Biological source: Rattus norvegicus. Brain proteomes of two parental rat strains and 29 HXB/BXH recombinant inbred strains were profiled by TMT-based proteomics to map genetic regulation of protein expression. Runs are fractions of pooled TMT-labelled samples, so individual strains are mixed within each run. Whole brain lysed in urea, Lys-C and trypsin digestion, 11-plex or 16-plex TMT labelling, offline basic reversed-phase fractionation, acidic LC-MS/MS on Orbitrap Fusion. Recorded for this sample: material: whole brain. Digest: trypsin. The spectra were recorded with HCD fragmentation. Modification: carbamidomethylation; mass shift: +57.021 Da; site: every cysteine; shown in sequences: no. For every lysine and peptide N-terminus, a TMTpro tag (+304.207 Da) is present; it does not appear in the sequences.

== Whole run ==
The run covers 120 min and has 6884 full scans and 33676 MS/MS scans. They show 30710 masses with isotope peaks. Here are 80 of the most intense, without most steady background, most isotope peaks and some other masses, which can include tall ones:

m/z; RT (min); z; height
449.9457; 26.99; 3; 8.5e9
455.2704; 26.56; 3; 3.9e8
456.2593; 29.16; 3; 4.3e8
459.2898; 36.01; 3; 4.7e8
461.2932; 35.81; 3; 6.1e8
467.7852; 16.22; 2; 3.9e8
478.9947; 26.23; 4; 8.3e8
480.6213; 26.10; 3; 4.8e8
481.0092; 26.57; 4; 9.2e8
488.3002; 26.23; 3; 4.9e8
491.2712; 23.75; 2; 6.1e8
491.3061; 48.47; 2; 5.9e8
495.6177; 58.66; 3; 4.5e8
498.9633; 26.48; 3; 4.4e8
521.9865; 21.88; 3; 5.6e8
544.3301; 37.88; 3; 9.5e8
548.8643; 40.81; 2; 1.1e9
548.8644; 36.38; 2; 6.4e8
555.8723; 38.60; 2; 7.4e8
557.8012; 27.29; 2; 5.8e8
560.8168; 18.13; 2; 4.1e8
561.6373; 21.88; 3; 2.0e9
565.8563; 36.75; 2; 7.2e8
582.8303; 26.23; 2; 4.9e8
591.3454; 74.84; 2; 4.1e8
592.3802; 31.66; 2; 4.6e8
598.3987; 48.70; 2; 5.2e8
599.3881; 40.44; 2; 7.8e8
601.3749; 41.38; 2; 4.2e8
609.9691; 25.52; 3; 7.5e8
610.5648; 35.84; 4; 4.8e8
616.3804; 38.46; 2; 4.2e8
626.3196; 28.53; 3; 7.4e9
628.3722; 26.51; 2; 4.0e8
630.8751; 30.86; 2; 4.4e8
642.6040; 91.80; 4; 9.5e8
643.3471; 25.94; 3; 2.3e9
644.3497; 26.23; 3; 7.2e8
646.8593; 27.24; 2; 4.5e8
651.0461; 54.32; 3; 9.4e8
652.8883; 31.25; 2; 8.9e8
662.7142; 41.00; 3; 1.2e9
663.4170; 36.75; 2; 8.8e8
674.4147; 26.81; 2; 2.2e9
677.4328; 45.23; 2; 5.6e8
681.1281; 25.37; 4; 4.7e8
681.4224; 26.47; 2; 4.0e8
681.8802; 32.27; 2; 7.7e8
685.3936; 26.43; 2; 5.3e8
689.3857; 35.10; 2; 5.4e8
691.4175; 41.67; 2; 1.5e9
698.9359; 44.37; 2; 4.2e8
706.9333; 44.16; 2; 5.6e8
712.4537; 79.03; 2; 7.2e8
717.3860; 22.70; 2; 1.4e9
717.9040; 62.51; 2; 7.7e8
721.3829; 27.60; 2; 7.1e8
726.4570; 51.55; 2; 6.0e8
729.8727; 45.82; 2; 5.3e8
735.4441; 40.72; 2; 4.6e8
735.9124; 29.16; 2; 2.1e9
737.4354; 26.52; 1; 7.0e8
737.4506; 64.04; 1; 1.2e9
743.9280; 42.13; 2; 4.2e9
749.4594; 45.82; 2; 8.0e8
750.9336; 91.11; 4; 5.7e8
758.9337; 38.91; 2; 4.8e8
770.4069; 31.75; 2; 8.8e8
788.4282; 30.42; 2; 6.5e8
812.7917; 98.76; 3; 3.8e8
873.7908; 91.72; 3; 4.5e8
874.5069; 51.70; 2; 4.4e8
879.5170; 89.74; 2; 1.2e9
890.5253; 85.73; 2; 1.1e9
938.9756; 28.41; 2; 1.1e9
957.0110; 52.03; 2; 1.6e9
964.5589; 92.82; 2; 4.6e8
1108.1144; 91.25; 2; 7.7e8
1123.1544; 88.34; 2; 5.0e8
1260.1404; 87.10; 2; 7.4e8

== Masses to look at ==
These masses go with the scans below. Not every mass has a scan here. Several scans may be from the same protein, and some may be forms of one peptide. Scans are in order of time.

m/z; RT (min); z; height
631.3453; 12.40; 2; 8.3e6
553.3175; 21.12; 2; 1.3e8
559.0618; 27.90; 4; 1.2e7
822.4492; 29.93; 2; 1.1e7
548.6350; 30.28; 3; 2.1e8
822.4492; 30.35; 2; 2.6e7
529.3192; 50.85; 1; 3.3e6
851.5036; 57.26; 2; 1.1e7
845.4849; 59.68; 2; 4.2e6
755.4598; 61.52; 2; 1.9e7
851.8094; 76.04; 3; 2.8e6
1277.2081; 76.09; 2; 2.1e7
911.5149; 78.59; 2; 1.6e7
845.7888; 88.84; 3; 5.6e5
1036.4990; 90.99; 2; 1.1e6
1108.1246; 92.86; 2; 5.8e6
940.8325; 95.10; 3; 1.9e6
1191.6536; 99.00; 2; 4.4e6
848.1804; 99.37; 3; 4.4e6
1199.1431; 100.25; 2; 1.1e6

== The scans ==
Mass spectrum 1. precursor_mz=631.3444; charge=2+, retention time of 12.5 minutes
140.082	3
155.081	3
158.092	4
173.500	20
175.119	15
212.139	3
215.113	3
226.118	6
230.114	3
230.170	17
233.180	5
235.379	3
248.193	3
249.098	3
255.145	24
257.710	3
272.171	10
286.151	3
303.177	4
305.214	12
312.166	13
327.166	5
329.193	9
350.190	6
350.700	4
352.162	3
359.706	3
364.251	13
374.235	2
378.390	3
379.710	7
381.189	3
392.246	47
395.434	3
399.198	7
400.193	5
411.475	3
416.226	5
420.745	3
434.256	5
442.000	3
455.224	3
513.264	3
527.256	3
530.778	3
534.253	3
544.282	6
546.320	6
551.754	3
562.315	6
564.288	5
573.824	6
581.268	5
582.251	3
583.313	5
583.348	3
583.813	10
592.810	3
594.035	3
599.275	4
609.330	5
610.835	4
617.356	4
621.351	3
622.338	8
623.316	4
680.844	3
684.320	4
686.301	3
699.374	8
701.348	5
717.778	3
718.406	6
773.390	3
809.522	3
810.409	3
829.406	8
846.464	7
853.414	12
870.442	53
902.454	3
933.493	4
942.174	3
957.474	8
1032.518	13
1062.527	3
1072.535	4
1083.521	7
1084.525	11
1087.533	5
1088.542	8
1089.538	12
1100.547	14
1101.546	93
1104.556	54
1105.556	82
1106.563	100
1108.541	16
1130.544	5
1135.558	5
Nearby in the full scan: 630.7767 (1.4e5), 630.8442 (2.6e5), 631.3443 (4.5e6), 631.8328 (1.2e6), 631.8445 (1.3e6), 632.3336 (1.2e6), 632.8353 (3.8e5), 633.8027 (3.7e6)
Plausible peptides:
#1 SPGATQSGPR (prob. 99%)
From: Protein bassoon (Bsn, O88778)
What each peak is:
y9: 870.442
b1: 392.246
y2-NH3: 255.145
y1: 175.119
a1: 364.251
y3-NH3: 312.166
y9-NH3: 853.414
intact tag: 305.214
y2: 272.171
y3: 329.193
parent-H2O^2: 622.338
b6: 846.464
y4-NH3: 399.198
b3: 546.320
b5: 718.406
internal PGA: 226.118
y5: 544.282
y4: 416.226
internal PGAT: 327.166
b4: 617.356
y1-NH3: 158.092
b7: 933.493
y5-NH3: 527.256
internal PGATQ: 455.224
y8: 773.390
internal GAT: 230.114

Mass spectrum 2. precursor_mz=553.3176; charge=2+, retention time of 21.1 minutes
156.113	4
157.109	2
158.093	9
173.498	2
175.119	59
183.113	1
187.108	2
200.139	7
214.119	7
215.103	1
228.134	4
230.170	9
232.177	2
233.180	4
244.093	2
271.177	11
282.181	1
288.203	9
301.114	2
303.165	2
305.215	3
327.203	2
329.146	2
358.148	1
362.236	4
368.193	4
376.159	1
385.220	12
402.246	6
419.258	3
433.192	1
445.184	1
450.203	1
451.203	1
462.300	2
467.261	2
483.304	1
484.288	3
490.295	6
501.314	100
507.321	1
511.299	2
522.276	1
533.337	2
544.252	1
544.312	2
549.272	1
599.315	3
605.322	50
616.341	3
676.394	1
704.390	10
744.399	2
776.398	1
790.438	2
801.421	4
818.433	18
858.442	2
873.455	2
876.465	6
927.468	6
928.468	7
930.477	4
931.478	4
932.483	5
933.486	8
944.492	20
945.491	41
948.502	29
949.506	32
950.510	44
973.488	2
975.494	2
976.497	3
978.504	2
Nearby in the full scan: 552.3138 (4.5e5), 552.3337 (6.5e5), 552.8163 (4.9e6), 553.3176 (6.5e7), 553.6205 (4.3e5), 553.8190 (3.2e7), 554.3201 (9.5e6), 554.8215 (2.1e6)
Plausible peptides:
#1 GGADVNIR (prob. 99%)
From: U1 small nuclear ribonucleoprotein 70 kDa (Snrnp70, F7FIU1)
What each peak is:
y4: 501.314
y1: 175.119
b4: 605.322
b6: 818.433
y3-NH3: 385.220
y2-NH3: 271.177
b5: 704.390
y1-NH3: 158.093
y2: 288.203
internal NI-CO: 200.139
internal VN: 214.119
b3: 490.295
y3: 402.246
b1: 362.236
internal NI: 228.134
y5-NH3: 599.315
y4-NH3: 484.288
y5: 616.341
b2: 419.258
intact tag: 305.215
y7: 744.399
a6: 790.438
internal DVN: 329.146
y1-H2O: 157.109
internal GAD: 244.093
internal VNI: 327.203
internal DV-CO: 187.108
a3: 462.300
parent-H2O^2: 544.312
internal DV: 215.103
a5: 676.394
y4-H2O: 483.304

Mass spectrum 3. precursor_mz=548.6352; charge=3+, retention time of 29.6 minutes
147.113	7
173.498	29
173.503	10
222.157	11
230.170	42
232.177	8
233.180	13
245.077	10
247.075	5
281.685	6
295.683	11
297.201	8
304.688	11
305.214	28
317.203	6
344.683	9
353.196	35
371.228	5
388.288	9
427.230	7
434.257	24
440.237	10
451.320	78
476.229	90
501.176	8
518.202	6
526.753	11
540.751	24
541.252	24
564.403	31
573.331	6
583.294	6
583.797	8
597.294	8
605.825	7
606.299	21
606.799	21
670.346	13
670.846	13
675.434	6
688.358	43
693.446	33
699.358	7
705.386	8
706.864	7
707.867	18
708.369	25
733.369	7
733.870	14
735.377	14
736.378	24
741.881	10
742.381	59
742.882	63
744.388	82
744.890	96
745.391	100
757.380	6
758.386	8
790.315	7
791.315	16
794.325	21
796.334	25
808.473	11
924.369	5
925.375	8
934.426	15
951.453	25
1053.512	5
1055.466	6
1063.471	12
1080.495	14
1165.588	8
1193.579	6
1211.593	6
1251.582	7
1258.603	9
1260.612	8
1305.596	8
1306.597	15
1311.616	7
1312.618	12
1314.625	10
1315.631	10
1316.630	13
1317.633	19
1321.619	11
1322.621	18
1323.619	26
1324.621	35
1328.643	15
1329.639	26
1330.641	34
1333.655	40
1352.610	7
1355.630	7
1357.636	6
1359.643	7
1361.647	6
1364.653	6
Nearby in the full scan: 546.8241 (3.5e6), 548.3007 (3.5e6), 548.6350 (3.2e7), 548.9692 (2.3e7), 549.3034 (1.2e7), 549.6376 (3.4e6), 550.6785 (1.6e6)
Plausible peptides:
#1 ERDMDELK (prob. 99%)
From: Sodium/potassium-transporting ATPase subunit alpha-1 (Atp1a1, P06685)
What each peak is:
b5^2: 476.229
y1: 451.320
b3-NH3: 688.358
b3^2: 353.196
y3: 693.446
y2: 564.403
intact tag: 305.214
b5: 951.453
b6^2 13C: 541.252
b6^2: 540.751
b1: 434.257
b5-NH3: 934.426
b6: 1080.495
b6-NH3: 1063.471
y4: 808.473
b2^2: 295.683
b3-NH3^2: 344.683
a7: 1165.588
b3: 705.386
b7^2: 597.294
y7^2: 605.825
b7: 1193.579
b2-NH3: 573.331
y3-H2O: 675.434
internal RDMD: 518.202

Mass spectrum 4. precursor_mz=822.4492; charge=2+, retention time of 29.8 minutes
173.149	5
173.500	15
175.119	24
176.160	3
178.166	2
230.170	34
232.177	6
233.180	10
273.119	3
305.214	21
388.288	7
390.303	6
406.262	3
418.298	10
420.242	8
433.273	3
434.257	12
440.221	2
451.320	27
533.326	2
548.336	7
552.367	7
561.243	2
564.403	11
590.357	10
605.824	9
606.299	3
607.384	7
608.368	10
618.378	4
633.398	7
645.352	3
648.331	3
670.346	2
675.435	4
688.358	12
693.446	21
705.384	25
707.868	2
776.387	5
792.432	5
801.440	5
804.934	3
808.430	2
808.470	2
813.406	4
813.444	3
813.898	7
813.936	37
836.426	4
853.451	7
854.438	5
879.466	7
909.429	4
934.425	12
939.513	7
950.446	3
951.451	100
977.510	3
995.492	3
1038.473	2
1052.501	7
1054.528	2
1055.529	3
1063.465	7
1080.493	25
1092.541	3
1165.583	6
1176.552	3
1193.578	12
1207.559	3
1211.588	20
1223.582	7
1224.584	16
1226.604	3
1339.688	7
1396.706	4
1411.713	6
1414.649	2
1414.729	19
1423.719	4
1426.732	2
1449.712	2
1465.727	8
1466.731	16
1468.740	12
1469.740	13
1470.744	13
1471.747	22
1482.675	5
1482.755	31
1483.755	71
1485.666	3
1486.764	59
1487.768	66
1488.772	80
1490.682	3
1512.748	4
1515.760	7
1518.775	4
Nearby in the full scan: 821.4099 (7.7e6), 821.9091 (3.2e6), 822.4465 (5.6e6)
The same neutral mass as scan 3, in a different charge state and at about the same time. Shared peaks include scan 3's b5, b6, b7, y1, y2, y3, y4 and y7^2.
Plausible peptides:
#1 ERDMDELK (prob. 99%)
From: Sodium/potassium-transporting ATPase subunit alpha-1 (Atp1a1, P06685)
What each peak is:
b5: 951.451
parent-NH3^2: 813.936
y1: 451.320
b3: 705.384
b6: 1080.493
y3: 693.446
intact tag: 305.214
b5-NH3: 934.425
b7: 1193.578
b3-NH3: 688.358
b1: 434.257
y2: 564.403
b2: 590.357
y7^2: 605.824
b6-NH3: 1063.465
y5: 939.513
a6: 1052.501
a7: 1165.583
b4: 836.426
y3-H2O: 675.435
a1: 406.262
parent-H2O^2: 813.444
b7-NH3: 1176.552
y4: 808.470
a4: 808.430

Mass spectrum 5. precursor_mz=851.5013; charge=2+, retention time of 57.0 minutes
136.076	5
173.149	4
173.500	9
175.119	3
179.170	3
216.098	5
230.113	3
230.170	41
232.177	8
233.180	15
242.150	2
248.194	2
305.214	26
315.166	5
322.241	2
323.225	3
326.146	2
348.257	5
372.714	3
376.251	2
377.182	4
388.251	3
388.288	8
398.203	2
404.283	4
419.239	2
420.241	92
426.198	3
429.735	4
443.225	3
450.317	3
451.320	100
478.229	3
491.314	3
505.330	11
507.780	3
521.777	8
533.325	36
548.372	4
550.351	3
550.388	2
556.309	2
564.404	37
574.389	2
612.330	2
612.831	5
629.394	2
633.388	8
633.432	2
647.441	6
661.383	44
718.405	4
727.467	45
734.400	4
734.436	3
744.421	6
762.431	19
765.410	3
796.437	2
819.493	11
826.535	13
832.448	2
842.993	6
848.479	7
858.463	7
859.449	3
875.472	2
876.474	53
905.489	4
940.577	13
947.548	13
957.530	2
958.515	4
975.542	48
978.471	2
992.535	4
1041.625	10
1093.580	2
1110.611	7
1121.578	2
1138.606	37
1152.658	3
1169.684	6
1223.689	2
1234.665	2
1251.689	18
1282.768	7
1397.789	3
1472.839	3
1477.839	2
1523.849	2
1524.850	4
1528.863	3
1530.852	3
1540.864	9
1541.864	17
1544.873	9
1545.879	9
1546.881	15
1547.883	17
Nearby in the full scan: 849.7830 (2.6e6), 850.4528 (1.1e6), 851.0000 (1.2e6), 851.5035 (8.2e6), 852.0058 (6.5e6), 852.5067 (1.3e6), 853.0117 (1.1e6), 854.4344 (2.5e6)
Plausible peptides:
#1 DIQTNVYIK (prob. 99%)
From: 26S proteasome non-ATPase regulatory subunit 8 (Psmd8, F1LMQ3)
What each peak is:
y1: 451.320
b1: 420.241
b5: 876.474
b6: 975.542
y3: 727.467
b3: 661.383
y2: 564.404
b7: 1138.606
b2: 533.325
intact tag: 305.214
b4: 762.431
b8: 1251.689
y4: 826.535
a6: 947.548
y5: 940.577
a2: 505.330
y6: 1041.625
a3: 633.388
y8: 1282.768
b5-H2O: 858.463
a5: 848.479
a7: 1110.611
parent-NH3^2: 842.993
y7: 1169.684
b4-H2O: 744.421
immonium Y: 136.076
internal TN: 216.098
internal TNV: 315.166
internal NVY: 377.182
b6-NH3: 958.515
internal QT: 230.113
a4: 734.436
internal QTNV: 443.225
b5-NH3: 859.449
y7-NH3: 1152.658
internal TNVY: 478.229
b7-NH3: 1121.578
a8: 1223.689
b6-H2O: 957.530
b8-NH3: 1234.665
internal IQ: 242.150

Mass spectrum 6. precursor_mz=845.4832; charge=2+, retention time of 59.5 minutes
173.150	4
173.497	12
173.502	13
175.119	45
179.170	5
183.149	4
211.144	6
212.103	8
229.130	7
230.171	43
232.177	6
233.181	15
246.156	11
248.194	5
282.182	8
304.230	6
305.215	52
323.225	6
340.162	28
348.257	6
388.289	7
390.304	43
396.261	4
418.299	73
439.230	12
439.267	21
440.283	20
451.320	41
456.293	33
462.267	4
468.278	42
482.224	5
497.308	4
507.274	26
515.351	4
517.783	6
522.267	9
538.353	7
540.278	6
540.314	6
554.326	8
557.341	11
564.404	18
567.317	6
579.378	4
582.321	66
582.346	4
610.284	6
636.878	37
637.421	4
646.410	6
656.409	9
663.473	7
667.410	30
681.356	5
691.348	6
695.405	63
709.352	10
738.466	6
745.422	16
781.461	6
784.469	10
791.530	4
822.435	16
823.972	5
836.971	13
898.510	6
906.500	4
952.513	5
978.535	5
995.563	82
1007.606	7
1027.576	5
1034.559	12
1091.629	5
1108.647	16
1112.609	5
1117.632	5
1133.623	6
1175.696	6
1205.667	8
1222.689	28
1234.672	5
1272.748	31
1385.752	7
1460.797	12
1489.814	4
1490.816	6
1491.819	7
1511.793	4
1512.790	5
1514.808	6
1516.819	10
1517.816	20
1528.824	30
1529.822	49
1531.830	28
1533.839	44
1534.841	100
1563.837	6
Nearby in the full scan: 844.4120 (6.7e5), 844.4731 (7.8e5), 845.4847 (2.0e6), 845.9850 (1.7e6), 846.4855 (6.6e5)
Plausible peptides:
#1 YNLPNQVTPLAR (prob. 99%)
From: Protein bassoon (Bsn, O88778)
What each peak is:
y9: 995.563
b2: 582.321
b3: 695.405
intact tag: 305.215
y1: 175.119
b1: 468.278
y4: 456.293
a3: 667.410
y11: 1222.689
internal PNQ: 340.162
y4-NH3: 439.267
a1: 440.283
y10: 1108.647
parent-NH3^2: 836.971
internal NLPN: 439.230
b6: 1034.559
y2: 246.156
y5: 557.341
y7: 784.469
y6: 656.409
y11-NH3: 1205.667
a2: 554.326
internal PLA: 282.182
y2-NH3: 229.130
y8: 898.510
y5-NH3: 540.314
internal PNQVT: 540.278
b7: 1133.623
b8: 1234.672
y10-NH3: 1091.629
y9-NH3: 978.535
b5: 906.500

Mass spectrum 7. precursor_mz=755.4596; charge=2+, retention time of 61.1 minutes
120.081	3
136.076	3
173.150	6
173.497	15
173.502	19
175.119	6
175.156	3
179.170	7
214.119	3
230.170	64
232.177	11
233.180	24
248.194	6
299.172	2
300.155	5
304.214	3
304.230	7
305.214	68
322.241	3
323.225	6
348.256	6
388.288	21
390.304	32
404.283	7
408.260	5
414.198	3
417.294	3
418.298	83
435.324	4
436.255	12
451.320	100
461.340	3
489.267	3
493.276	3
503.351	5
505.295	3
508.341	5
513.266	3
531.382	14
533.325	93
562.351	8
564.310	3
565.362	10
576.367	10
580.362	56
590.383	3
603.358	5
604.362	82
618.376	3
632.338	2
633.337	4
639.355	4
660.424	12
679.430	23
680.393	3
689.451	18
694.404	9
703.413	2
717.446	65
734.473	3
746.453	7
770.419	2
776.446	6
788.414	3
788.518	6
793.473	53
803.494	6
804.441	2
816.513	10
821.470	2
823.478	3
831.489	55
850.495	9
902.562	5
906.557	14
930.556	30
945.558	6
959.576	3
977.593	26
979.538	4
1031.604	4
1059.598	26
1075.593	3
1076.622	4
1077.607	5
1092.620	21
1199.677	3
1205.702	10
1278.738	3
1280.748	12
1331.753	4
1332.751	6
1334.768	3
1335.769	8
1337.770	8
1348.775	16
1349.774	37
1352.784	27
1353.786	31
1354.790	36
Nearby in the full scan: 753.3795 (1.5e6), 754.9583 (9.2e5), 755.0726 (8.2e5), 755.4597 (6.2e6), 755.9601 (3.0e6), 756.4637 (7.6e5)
Plausible peptides:
#1 LDAINVEK (prob. 99%)
From: Geranylgeranyl transferase type-2 subunit beta (Rabggtb, Q08603)
What each peak is:
y1: 451.320
b2: 533.325
b1: 418.298
b3: 604.362
intact tag: 305.214
b4: 717.446
y2: 580.362
b5: 831.489
y4: 793.473
a1: 390.304
b6: 930.556
y6: 977.593
b7: 1059.598
y3: 679.430
y7: 1092.620
a4: 689.451
y5: 906.557
a3: 576.367
y2-H2O: 562.351
parent-H2O^2: 746.453
a5: 803.494
y4-NH3: 776.446
a6: 902.562
internal DAI: 300.155
a7: 1031.604
y7-NH3: 1075.593
internal NV: 214.119
y6-H2O: 959.576
internal DAIN: 414.198
internal AIN: 299.172

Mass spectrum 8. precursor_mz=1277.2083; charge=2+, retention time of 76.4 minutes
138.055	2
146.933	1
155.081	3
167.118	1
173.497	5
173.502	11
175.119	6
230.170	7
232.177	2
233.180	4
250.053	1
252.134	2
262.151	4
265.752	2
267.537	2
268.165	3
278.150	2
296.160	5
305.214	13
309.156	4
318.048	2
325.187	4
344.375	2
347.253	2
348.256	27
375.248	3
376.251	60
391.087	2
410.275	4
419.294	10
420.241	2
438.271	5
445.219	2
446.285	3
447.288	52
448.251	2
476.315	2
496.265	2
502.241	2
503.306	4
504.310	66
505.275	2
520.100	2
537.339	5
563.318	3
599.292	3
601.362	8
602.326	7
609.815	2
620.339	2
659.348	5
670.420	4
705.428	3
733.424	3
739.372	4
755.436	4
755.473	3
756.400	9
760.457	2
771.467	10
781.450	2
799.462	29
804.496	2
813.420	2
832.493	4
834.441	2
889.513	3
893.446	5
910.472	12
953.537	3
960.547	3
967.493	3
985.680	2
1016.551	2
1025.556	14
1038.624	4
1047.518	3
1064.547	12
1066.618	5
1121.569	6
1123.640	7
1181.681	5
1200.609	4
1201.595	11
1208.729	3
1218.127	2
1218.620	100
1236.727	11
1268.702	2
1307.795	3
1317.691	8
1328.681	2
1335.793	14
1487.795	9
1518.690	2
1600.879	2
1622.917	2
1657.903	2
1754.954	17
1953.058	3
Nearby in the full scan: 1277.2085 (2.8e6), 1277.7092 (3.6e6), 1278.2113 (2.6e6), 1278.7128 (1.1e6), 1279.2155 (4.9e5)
Plausible peptides:
#1 AAGPPTPGLGLVPGPGPGPGPGSVSR (prob. 99%)
From: Protein bassoon (Bsn, O88778)
What each peak is:
y14: 1218.620
b3: 504.310
b1: 376.251
b2: 447.288
b6: 799.462
a1: 348.256
y20: 1754.954
y23^2: 1025.556
b12: 1335.793
intact tag: 305.214
y12: 1064.547
y10: 910.472
b11: 1236.727
y14-NH3: 1201.595
a6: 771.467
a2: 419.294
y17: 1487.795
y8: 756.400
y15: 1317.691
b4: 601.362
y6: 602.326
b10: 1123.640
y13: 1121.569
y1: 175.119
internal PGLGLV: 537.339
internal PPT: 296.160
internal PGLGL: 438.271
y7: 659.348
b9: 1066.618
y10-NH3: 893.446
a9: 1038.624
y2: 262.151
internal PGPG: 309.156
y14-H2O: 1200.609
y8-NH3: 739.372
internal PGLG: 325.187
internal PGL: 268.165
a11: 1208.729
y11: 967.493
y22: 1953.058
y12-NH3: 1047.518
a12: 1307.795
internal GP: 155.081
internal PPTPGL: 563.318
b8: 953.537
a3: 476.315
internal GPP: 252.134
y19: 1657.903
y23-H2O^2: 1016.551
y18: 1600.879
b6-H2O: 781.450
y4: 448.251
y14^2: 609.815
parent-NH3^2: 1268.702
internal PPT-H2O: 278.150
y9: 813.420
y5: 505.275

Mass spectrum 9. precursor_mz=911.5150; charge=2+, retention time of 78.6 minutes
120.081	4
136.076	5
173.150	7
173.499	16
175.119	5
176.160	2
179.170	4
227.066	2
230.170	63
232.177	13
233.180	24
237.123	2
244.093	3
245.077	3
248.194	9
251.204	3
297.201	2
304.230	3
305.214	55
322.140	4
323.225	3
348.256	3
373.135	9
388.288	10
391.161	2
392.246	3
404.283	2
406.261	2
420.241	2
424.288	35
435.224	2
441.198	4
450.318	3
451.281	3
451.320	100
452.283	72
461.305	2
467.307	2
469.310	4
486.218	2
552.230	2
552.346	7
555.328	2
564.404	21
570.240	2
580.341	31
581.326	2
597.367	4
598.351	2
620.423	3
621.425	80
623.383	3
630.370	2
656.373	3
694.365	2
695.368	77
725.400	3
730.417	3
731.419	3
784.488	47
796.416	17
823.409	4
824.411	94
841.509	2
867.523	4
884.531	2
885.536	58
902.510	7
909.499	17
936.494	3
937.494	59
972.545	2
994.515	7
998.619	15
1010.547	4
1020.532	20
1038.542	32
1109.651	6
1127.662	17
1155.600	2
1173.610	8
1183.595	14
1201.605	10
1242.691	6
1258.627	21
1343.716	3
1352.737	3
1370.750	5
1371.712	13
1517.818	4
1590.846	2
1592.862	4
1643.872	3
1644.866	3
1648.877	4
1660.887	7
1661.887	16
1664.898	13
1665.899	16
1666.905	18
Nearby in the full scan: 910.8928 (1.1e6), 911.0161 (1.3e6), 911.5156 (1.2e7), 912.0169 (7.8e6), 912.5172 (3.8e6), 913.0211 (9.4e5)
Plausible peptides:
#1 FQDEITYGLK (prob. 99%)
From: Protein bassoon (Bsn, O88778)
What each peak is:
y1: 451.320
b4: 824.411
y3: 621.425
b3: 695.368
b1: 452.283
b5: 937.494
y5: 885.536
intact tag: 305.214
y4: 784.488
a1: 424.288
b6: 1038.542
b2: 580.341
b8: 1258.627
y2: 564.404
b6-H2O: 1020.532
a4: 796.416
y7: 1127.662
a5: 909.499
y6: 998.619
b7-H2O: 1183.595
b9: 1371.712
b7: 1201.605
internal QDE: 373.135
a7: 1173.610
a2: 552.346
parent-H2O^2: 902.510
y8: 1242.691
y7-H2O: 1109.651
y9: 1370.750
immonium Y: 136.076
immonium F: 120.081
a6: 1010.547
y5-H2O: 867.523
internal TYG: 322.140
internal DE: 245.077
internal QD: 244.093
y9-H2O: 1352.737
a9: 1343.716
internal QDEI: 486.218
internal DE-H2O: 227.066
y7-H2O^2: 555.328
internal ITYG: 435.224

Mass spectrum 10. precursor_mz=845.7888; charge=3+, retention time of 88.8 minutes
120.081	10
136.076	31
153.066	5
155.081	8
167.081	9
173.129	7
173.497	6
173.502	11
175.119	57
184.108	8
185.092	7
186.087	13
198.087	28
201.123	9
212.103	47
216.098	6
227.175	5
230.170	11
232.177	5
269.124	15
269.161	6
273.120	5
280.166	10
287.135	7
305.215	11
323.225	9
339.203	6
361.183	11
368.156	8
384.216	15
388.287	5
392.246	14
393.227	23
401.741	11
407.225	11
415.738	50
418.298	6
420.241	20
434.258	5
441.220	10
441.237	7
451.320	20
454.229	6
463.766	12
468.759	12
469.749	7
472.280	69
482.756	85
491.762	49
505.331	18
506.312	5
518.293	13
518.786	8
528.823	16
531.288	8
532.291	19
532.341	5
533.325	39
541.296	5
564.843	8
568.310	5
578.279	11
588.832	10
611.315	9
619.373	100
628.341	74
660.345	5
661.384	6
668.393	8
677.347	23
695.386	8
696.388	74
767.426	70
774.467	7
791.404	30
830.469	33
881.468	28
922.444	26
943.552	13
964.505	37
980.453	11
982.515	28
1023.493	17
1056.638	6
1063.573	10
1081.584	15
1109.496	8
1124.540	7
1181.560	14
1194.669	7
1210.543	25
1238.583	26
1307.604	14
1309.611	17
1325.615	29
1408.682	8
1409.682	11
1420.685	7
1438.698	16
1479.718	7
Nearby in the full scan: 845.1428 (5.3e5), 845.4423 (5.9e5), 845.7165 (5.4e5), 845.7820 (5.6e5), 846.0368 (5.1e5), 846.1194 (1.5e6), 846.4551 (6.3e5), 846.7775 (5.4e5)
Plausible peptides:
#1 SLNPNLLAVVTESTDVHHER (prob. 99%)
From: ER membrane protein complex subunit 1 (Emc1, A0A8I5ZYA8)
What each peak is:
b3: 619.373
y1: 175.119
b5: 830.469
y10: 1210.543
y5: 677.347
b2: 505.331
y11: 1309.611
b1: 392.246
b6: 943.552
y8: 980.453
intact tag: 305.215
y4: 578.279
y12 13C: 1409.682
y3: 441.220
y9: 1109.496
y12: 1408.682
y13: 1479.718
y2-NH3: 287.135
b7: 1056.638

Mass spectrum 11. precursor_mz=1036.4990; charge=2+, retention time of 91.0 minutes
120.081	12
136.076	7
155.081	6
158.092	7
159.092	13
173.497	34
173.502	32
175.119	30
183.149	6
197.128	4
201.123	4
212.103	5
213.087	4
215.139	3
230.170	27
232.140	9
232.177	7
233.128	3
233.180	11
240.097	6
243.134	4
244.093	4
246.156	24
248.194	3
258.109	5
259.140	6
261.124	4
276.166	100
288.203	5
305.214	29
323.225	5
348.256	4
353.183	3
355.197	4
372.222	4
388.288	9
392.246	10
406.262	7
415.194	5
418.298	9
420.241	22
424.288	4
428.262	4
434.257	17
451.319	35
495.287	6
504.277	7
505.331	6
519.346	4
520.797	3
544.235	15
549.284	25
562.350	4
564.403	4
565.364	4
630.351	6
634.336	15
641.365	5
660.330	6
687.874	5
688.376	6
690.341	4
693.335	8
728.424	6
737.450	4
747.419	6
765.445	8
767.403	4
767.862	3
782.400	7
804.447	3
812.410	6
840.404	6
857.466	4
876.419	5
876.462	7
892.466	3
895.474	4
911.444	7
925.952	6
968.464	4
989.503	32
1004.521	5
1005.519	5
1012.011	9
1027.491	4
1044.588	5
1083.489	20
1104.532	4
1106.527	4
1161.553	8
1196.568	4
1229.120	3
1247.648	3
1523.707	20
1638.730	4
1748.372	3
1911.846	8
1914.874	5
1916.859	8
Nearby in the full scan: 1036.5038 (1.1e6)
Plausible peptides:
#1 EDGSFAGDIWGEIDTR (prob. 99%)
From: Geranylgeranyl transferase type-2 subunit beta (Rabggtb, Q08603)
What each peak is:
y2: 276.166
y8: 989.503
y1: 175.119
intact tag: 305.214
b2: 549.284
b8: 1083.489
y14: 1523.707
b1: 434.257
immonium W: 159.092
immonium F: 120.081
b4: 693.335
y10: 1161.553
a1: 406.262
y4: 504.277
y1-NH3: 158.092
b6: 911.444
y2-NH3: 259.140
a5: 812.410
b5: 840.404
internal DIW: 415.194
y7: 876.419
b9: 1196.568
y6: 690.341
internal AGD: 244.093
b7: 968.464
parent-H2O^2: 1027.491
y9: 1104.532
y15: 1638.730

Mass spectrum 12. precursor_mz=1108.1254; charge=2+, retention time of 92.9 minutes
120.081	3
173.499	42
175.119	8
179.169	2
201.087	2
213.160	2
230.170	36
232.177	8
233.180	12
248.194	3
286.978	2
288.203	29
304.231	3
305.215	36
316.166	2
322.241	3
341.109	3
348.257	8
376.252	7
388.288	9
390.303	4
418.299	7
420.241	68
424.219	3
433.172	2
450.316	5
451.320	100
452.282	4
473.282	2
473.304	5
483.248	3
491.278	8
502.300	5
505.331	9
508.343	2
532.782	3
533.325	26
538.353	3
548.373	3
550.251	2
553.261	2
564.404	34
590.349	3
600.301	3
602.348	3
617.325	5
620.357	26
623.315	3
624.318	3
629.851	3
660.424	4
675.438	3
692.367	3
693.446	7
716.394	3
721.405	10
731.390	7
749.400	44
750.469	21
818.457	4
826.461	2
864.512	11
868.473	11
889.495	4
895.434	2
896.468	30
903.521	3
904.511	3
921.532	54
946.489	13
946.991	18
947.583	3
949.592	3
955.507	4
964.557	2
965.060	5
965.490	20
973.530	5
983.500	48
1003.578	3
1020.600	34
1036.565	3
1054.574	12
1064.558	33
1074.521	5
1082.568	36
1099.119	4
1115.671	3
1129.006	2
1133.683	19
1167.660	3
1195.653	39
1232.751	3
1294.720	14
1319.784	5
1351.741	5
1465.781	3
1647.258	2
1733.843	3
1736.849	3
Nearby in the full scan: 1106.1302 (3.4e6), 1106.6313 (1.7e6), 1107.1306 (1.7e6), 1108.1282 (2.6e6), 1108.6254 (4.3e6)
Plausible peptides:
#1 DLSEFSVIVGNGEIK (prob. 99%)
From: Kinesin heavy chain isoform 5A (Kif5a, Q6QLM7)
What each peak is:
y1: 451.320
b1: 420.241
y6: 921.532
b6: 983.500
b4: 749.400
b8: 1195.653
intact tag: 305.215
b7: 1082.568
y7: 1020.600
y2: 564.404
b7-H2O: 1064.558
b5: 896.468
b2: 533.325
b3: 620.357
y4: 750.469
b6-H2O: 965.490
y8: 1133.683
b9: 1294.720
a7: 1054.574
a5: 868.473
y5: 864.512
a4: 721.405
a2: 505.331
y3: 693.446
b4-H2O: 731.390
y10: 1319.784
b10: 1351.741
parent-H2O^2: 1099.119
a6: 955.507
y7-NH3: 1003.578
y6-H2O: 903.521
immonium F: 120.081
a8: 1167.660
b3-H2O: 602.348
b11: 1465.781
y8-H2O: 1115.671
y9: 1232.751
y3-H2O: 675.438
y6-NH3: 904.511
internal VI: 213.160

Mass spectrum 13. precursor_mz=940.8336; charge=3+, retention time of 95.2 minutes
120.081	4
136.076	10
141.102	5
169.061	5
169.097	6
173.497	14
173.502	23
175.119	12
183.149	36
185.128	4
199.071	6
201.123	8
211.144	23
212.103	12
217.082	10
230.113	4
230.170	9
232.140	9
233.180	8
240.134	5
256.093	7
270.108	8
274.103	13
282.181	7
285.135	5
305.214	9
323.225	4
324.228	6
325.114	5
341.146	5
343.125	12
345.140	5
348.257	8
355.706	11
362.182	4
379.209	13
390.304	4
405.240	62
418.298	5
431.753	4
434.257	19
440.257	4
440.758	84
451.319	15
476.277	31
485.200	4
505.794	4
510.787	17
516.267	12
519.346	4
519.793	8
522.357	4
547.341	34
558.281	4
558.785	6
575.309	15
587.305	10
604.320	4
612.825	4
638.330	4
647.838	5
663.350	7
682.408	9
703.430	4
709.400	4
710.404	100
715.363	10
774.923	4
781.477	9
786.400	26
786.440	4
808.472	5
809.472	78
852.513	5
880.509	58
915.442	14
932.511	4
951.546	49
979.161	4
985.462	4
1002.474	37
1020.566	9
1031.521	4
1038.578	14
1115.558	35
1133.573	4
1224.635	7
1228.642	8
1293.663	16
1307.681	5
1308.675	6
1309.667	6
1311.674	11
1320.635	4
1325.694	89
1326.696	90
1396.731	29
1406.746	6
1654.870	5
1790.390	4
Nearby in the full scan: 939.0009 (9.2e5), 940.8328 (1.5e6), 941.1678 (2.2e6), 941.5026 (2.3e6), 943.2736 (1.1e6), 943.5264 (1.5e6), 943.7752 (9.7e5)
Plausible peptides:
#1 ELYVAASEGSIAPILSEAQAHFGR (prob. 99%)
From: FAD synthase (rCG_62600, A6J6F7)
What each peak is:
b3: 710.404
y12 13C: 1326.696
y12: 1325.694
b4: 809.472
b5: 880.509
b6: 951.546
y9: 1002.474
internal PI-CO: 183.149
y10: 1115.558
b2: 547.341
y13: 1396.731
y7: 786.400
internal PI: 211.144
b1: 434.257
b10-H2O: 1293.663
y8: 915.442
b7: 1038.578
y3: 379.209
internal SEG: 274.103
y4: 516.267
internal AAS-H2O: 212.103
y1: 175.119
b10: 1311.674
y6: 715.363
y5: 587.305
immonium Y: 136.076
internal SE: 217.082
a3: 682.408
b7-H2O: 1020.566
y2: 232.140
intact tag: 305.214
a4: 781.477
y11: 1228.642
internal SI: 201.123
internal SEG-H2O: 256.093
b9: 1224.635
y12^2: 663.350
internal IAP: 282.181
b11-H2O: 1406.746
internal SE-H2O: 199.071
internal PIL: 324.228
y12-NH3 13C: 1309.667
internal AP: 169.097
y12-NH3: 1308.675
y10^2 13C: 558.785
internal ASEG: 345.140
internal HF: 285.135
a5: 852.513
y12-H2O: 1307.681
internal AP-CO: 141.102
internal IA: 185.128
immonium F: 120.081
a2: 519.346
y10^2: 558.281
y3-NH3: 362.182
internal AAS: 230.113

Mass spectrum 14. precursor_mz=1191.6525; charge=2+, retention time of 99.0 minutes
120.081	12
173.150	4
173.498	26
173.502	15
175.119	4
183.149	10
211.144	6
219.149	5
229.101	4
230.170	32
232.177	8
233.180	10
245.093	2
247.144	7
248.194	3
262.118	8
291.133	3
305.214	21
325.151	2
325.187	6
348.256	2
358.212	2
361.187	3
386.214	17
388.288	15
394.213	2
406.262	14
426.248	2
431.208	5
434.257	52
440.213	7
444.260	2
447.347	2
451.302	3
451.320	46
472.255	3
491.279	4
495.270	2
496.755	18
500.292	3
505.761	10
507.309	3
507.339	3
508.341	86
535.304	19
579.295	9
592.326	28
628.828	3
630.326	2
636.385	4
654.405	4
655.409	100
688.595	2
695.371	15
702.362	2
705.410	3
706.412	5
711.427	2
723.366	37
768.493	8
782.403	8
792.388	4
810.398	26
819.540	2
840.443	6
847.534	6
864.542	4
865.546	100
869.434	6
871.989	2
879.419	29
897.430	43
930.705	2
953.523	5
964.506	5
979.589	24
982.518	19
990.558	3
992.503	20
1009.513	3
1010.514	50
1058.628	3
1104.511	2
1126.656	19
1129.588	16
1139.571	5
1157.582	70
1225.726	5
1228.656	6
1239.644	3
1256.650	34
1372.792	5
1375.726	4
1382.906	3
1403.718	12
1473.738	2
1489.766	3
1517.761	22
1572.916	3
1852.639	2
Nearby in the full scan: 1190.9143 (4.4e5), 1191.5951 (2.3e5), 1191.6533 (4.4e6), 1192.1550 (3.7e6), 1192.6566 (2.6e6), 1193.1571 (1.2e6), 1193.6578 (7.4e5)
Plausible peptides:
#1 ETGMSSLFVFNPIFGK (prob. 99%)
From: ER membrane protein complex subunit 1 (Emc1, A0A8I5ZYA8)
What each peak is:
y5: 865.546
y3: 655.409
y2: 508.341
b8: 1157.582
b1: 434.257
b7: 1010.514
y1: 451.320
b6: 897.430
b4: 723.366
b9: 1256.650
b6-H2O: 879.419
b3: 592.326
b5: 810.398
y6: 979.589
b11: 1517.761
intact tag: 305.214
b7-H2O: 992.503
a7: 982.518
b2: 535.304
y7: 1126.656
a8: 1129.588
a4: 695.371
a1: 406.262
b10: 1403.718
immonium F: 120.081
internal PI-CO: 183.149
a5: 782.403
internal FN: 262.118
y4: 768.493
internal FV: 247.144
internal NPI: 325.187
internal PI: 211.144
a6: 869.434
a9: 1228.656
y8: 1225.726
y9: 1372.792
b8-H2O: 1139.571
internal FV-CO: 219.149
a10: 1375.726
b5-H2O: 792.388
internal FNPI: 472.255
a2: 507.309
internal VFN: 361.187
y11: 1572.916
a11: 1489.766
internal FVF: 394.213
internal PIF: 358.212

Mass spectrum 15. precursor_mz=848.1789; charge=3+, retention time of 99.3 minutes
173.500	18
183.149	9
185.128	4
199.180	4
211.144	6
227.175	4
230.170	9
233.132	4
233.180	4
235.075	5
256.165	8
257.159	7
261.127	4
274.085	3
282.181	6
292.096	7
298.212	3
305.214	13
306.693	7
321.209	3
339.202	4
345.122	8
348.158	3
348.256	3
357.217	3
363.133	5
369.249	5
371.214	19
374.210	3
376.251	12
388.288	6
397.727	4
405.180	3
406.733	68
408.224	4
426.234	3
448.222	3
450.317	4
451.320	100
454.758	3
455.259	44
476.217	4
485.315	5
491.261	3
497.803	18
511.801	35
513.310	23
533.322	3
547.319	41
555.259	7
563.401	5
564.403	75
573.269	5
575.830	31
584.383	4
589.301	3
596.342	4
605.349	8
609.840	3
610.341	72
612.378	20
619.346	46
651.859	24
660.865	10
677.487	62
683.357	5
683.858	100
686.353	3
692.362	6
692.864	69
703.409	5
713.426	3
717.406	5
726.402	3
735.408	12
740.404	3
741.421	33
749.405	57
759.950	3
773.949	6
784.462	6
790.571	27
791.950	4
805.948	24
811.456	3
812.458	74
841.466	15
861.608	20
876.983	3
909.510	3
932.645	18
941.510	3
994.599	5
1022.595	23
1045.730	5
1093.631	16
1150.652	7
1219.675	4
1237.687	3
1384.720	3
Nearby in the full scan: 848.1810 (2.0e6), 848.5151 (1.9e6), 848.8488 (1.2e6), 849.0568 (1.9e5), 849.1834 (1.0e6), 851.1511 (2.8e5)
Plausible peptides:
#1 AHVEAPIAGSM[Oxidation]ILAAILLK (prob. 99%)
From: NADH-ubiquinone oxidoreductase chain 4 (Mt-nd4, P05508)
What each peak is:
y1: 451.320
b11-H2O^2: 683.858
y2: 564.403
b5: 812.458
b10-H2O^2: 610.341
b11^2: 692.864
b5^2: 406.733
y3: 677.487
b12^2: 749.405
b10^2: 619.346
b6^2: 455.259
b8^2: 547.319
b7^2: 511.801
b4: 741.421
b9^2: 575.830
y4: 790.571
b13^2: 805.948
b2: 513.310
b7: 1022.595
y5: 861.608
b3: 612.378
b4^2: 371.214
y6: 932.645
b8: 1093.631
b14^2: 841.466
intact tag: 305.214
b1: 376.251
internal PI-CO: 183.149
internal LAA: 256.165
b2^2: 257.159
b9: 1150.652
b3^2: 306.693
internal GSM[Oxidation]: 292.096
internal API: 282.181
internal PI: 211.144
a5: 784.462
internal AGSM[Oxidation]: 363.133
internal ILAA: 369.249
y7: 1045.730
internal PIAGSM[Oxidation]: 573.269
a2: 485.315
a7: 994.599
internal SM[Oxidation]: 235.075
internal IL: 227.175
b10-H2O: 1219.675
internal M[Oxidation]I-CO: 233.132
internal IL-CO: 199.180
a3: 584.383
internal PIAG: 339.202
internal IA: 185.128
internal M[Oxidation]I: 261.127
b5-H2O^2: 397.727
b6: 909.510
b10: 1237.687
internal SM[Oxidation]I: 348.158
a1: 348.256
internal GSM[Oxidation]I: 405.180
internal ILA: 298.212
internal GSM[Oxidation]-H2O: 274.085
internal PIAGS: 426.234
b12-H2O^2: 740.404
b15^2: 876.983
internal M[Oxidation]IL: 374.210
b11: 1384.720
a4: 713.426

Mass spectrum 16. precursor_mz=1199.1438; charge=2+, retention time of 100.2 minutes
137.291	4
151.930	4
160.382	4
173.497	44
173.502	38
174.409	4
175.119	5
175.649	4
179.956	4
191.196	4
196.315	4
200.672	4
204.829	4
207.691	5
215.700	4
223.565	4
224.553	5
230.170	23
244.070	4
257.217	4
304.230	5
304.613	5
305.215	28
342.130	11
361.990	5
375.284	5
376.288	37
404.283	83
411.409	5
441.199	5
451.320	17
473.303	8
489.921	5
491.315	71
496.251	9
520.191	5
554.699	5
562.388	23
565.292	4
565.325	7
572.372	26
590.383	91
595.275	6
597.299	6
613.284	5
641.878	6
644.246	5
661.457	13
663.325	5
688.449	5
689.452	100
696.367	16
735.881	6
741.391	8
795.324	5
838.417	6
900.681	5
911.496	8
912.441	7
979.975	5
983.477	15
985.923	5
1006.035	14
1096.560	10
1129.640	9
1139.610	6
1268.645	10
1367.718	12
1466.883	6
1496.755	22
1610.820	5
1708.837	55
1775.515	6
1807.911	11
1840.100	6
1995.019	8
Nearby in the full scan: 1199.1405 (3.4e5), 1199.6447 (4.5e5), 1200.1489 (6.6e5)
Plausible peptides:
#1 VSVVPDEVATIASEVTSFSR (prob. 99%)
From: FAD synthase (rCG_62600, A6J6F7)
What each peak is:
b4: 689.452
b3: 590.383
b1: 404.283
b2: 491.315
y16: 1708.837
a1: 376.288
intact tag: 305.215
b3-H2O: 572.372
a3: 562.388
y14: 1496.755
y6: 696.367
y9: 983.477
a4: 661.457
y13: 1367.718
internal PDE: 342.130
y17: 1807.911
y12: 1268.645
y10: 1096.560
y4: 496.251
b8: 1129.640
b2-H2O: 473.303
y8: 912.441
y5: 597.299
internal VPDE: 441.199
y1: 175.119
internal PDEVAT: 613.284

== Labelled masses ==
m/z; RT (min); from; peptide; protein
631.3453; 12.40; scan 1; SPGATQSGPR; Bsn
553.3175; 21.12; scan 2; GGADVNIR; Snrnp70
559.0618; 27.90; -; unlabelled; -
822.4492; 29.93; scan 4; ERDMDELK; Atp1a1
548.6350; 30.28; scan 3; ERDMDELK; Atp1a1
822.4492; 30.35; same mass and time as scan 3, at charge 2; ERDMDELK; Atp1a1
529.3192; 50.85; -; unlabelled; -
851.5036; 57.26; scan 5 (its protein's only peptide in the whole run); DIQTNVYIK; Psmd8 (rests on one peptide)
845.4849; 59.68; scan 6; YNLPNQVTPLAR; Bsn
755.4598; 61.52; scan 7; LDAINVEK; Rabggtb
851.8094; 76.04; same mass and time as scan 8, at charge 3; AAGPPTPGLGLVPGPGPGPGPGSVSR; Bsn
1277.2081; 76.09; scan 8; AAGPPTPGLGLVPGPGPGPGPGSVSR; Bsn
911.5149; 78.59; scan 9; FQDEITYGLK; Bsn
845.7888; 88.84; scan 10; SLNPNLLAVVTESTDVHHER; Emc1
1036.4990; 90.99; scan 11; EDGSFAGDIWGEIDTR; Rabggtb
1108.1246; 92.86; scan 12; DLSEFSVIVGNGEIK; Kif5a
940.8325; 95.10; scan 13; ELYVAASEGSIAPILSEAQAHFGR; FAD synthase (A6J6F7)
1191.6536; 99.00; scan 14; ETGMSSLFVFNPIFGK; Emc1
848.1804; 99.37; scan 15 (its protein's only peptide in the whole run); AHVEAPIAGSM[Oxidation]ILAAILLK; Mt-nd4 (rests on one peptide)
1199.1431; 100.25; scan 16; VSVVPDEVATIASEVTSFSR; FAD synthase (A6J6F7)

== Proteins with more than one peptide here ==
- Scans 1, 6, 8 and 9: 4 peptides of Protein bassoon (Bsn, O88778). These scans cover residues 50-75, 265-274, 1795-1806 and 3399-3408 of its 3938 residues.
- Scans 7 and 11: 2 peptides of Geranylgeranyl transferase type-2 subunit beta (Rabggtb, Q08603). These scans cover residues 129-144 and 159-166 of its 331 residues.
- Scans 10 and 14: 2 peptides of ER membrane protein complex subunit 1 (Emc1, A0A8I5ZYA8). These scans cover residues 598-613 and 738-757 of its 996 residues.
- Scans 13 and 16: 2 peptides of FAD synthase (rCG_62600, A6J6F7). These scans cover residues 52-71 and 186-209 of its 552 residues.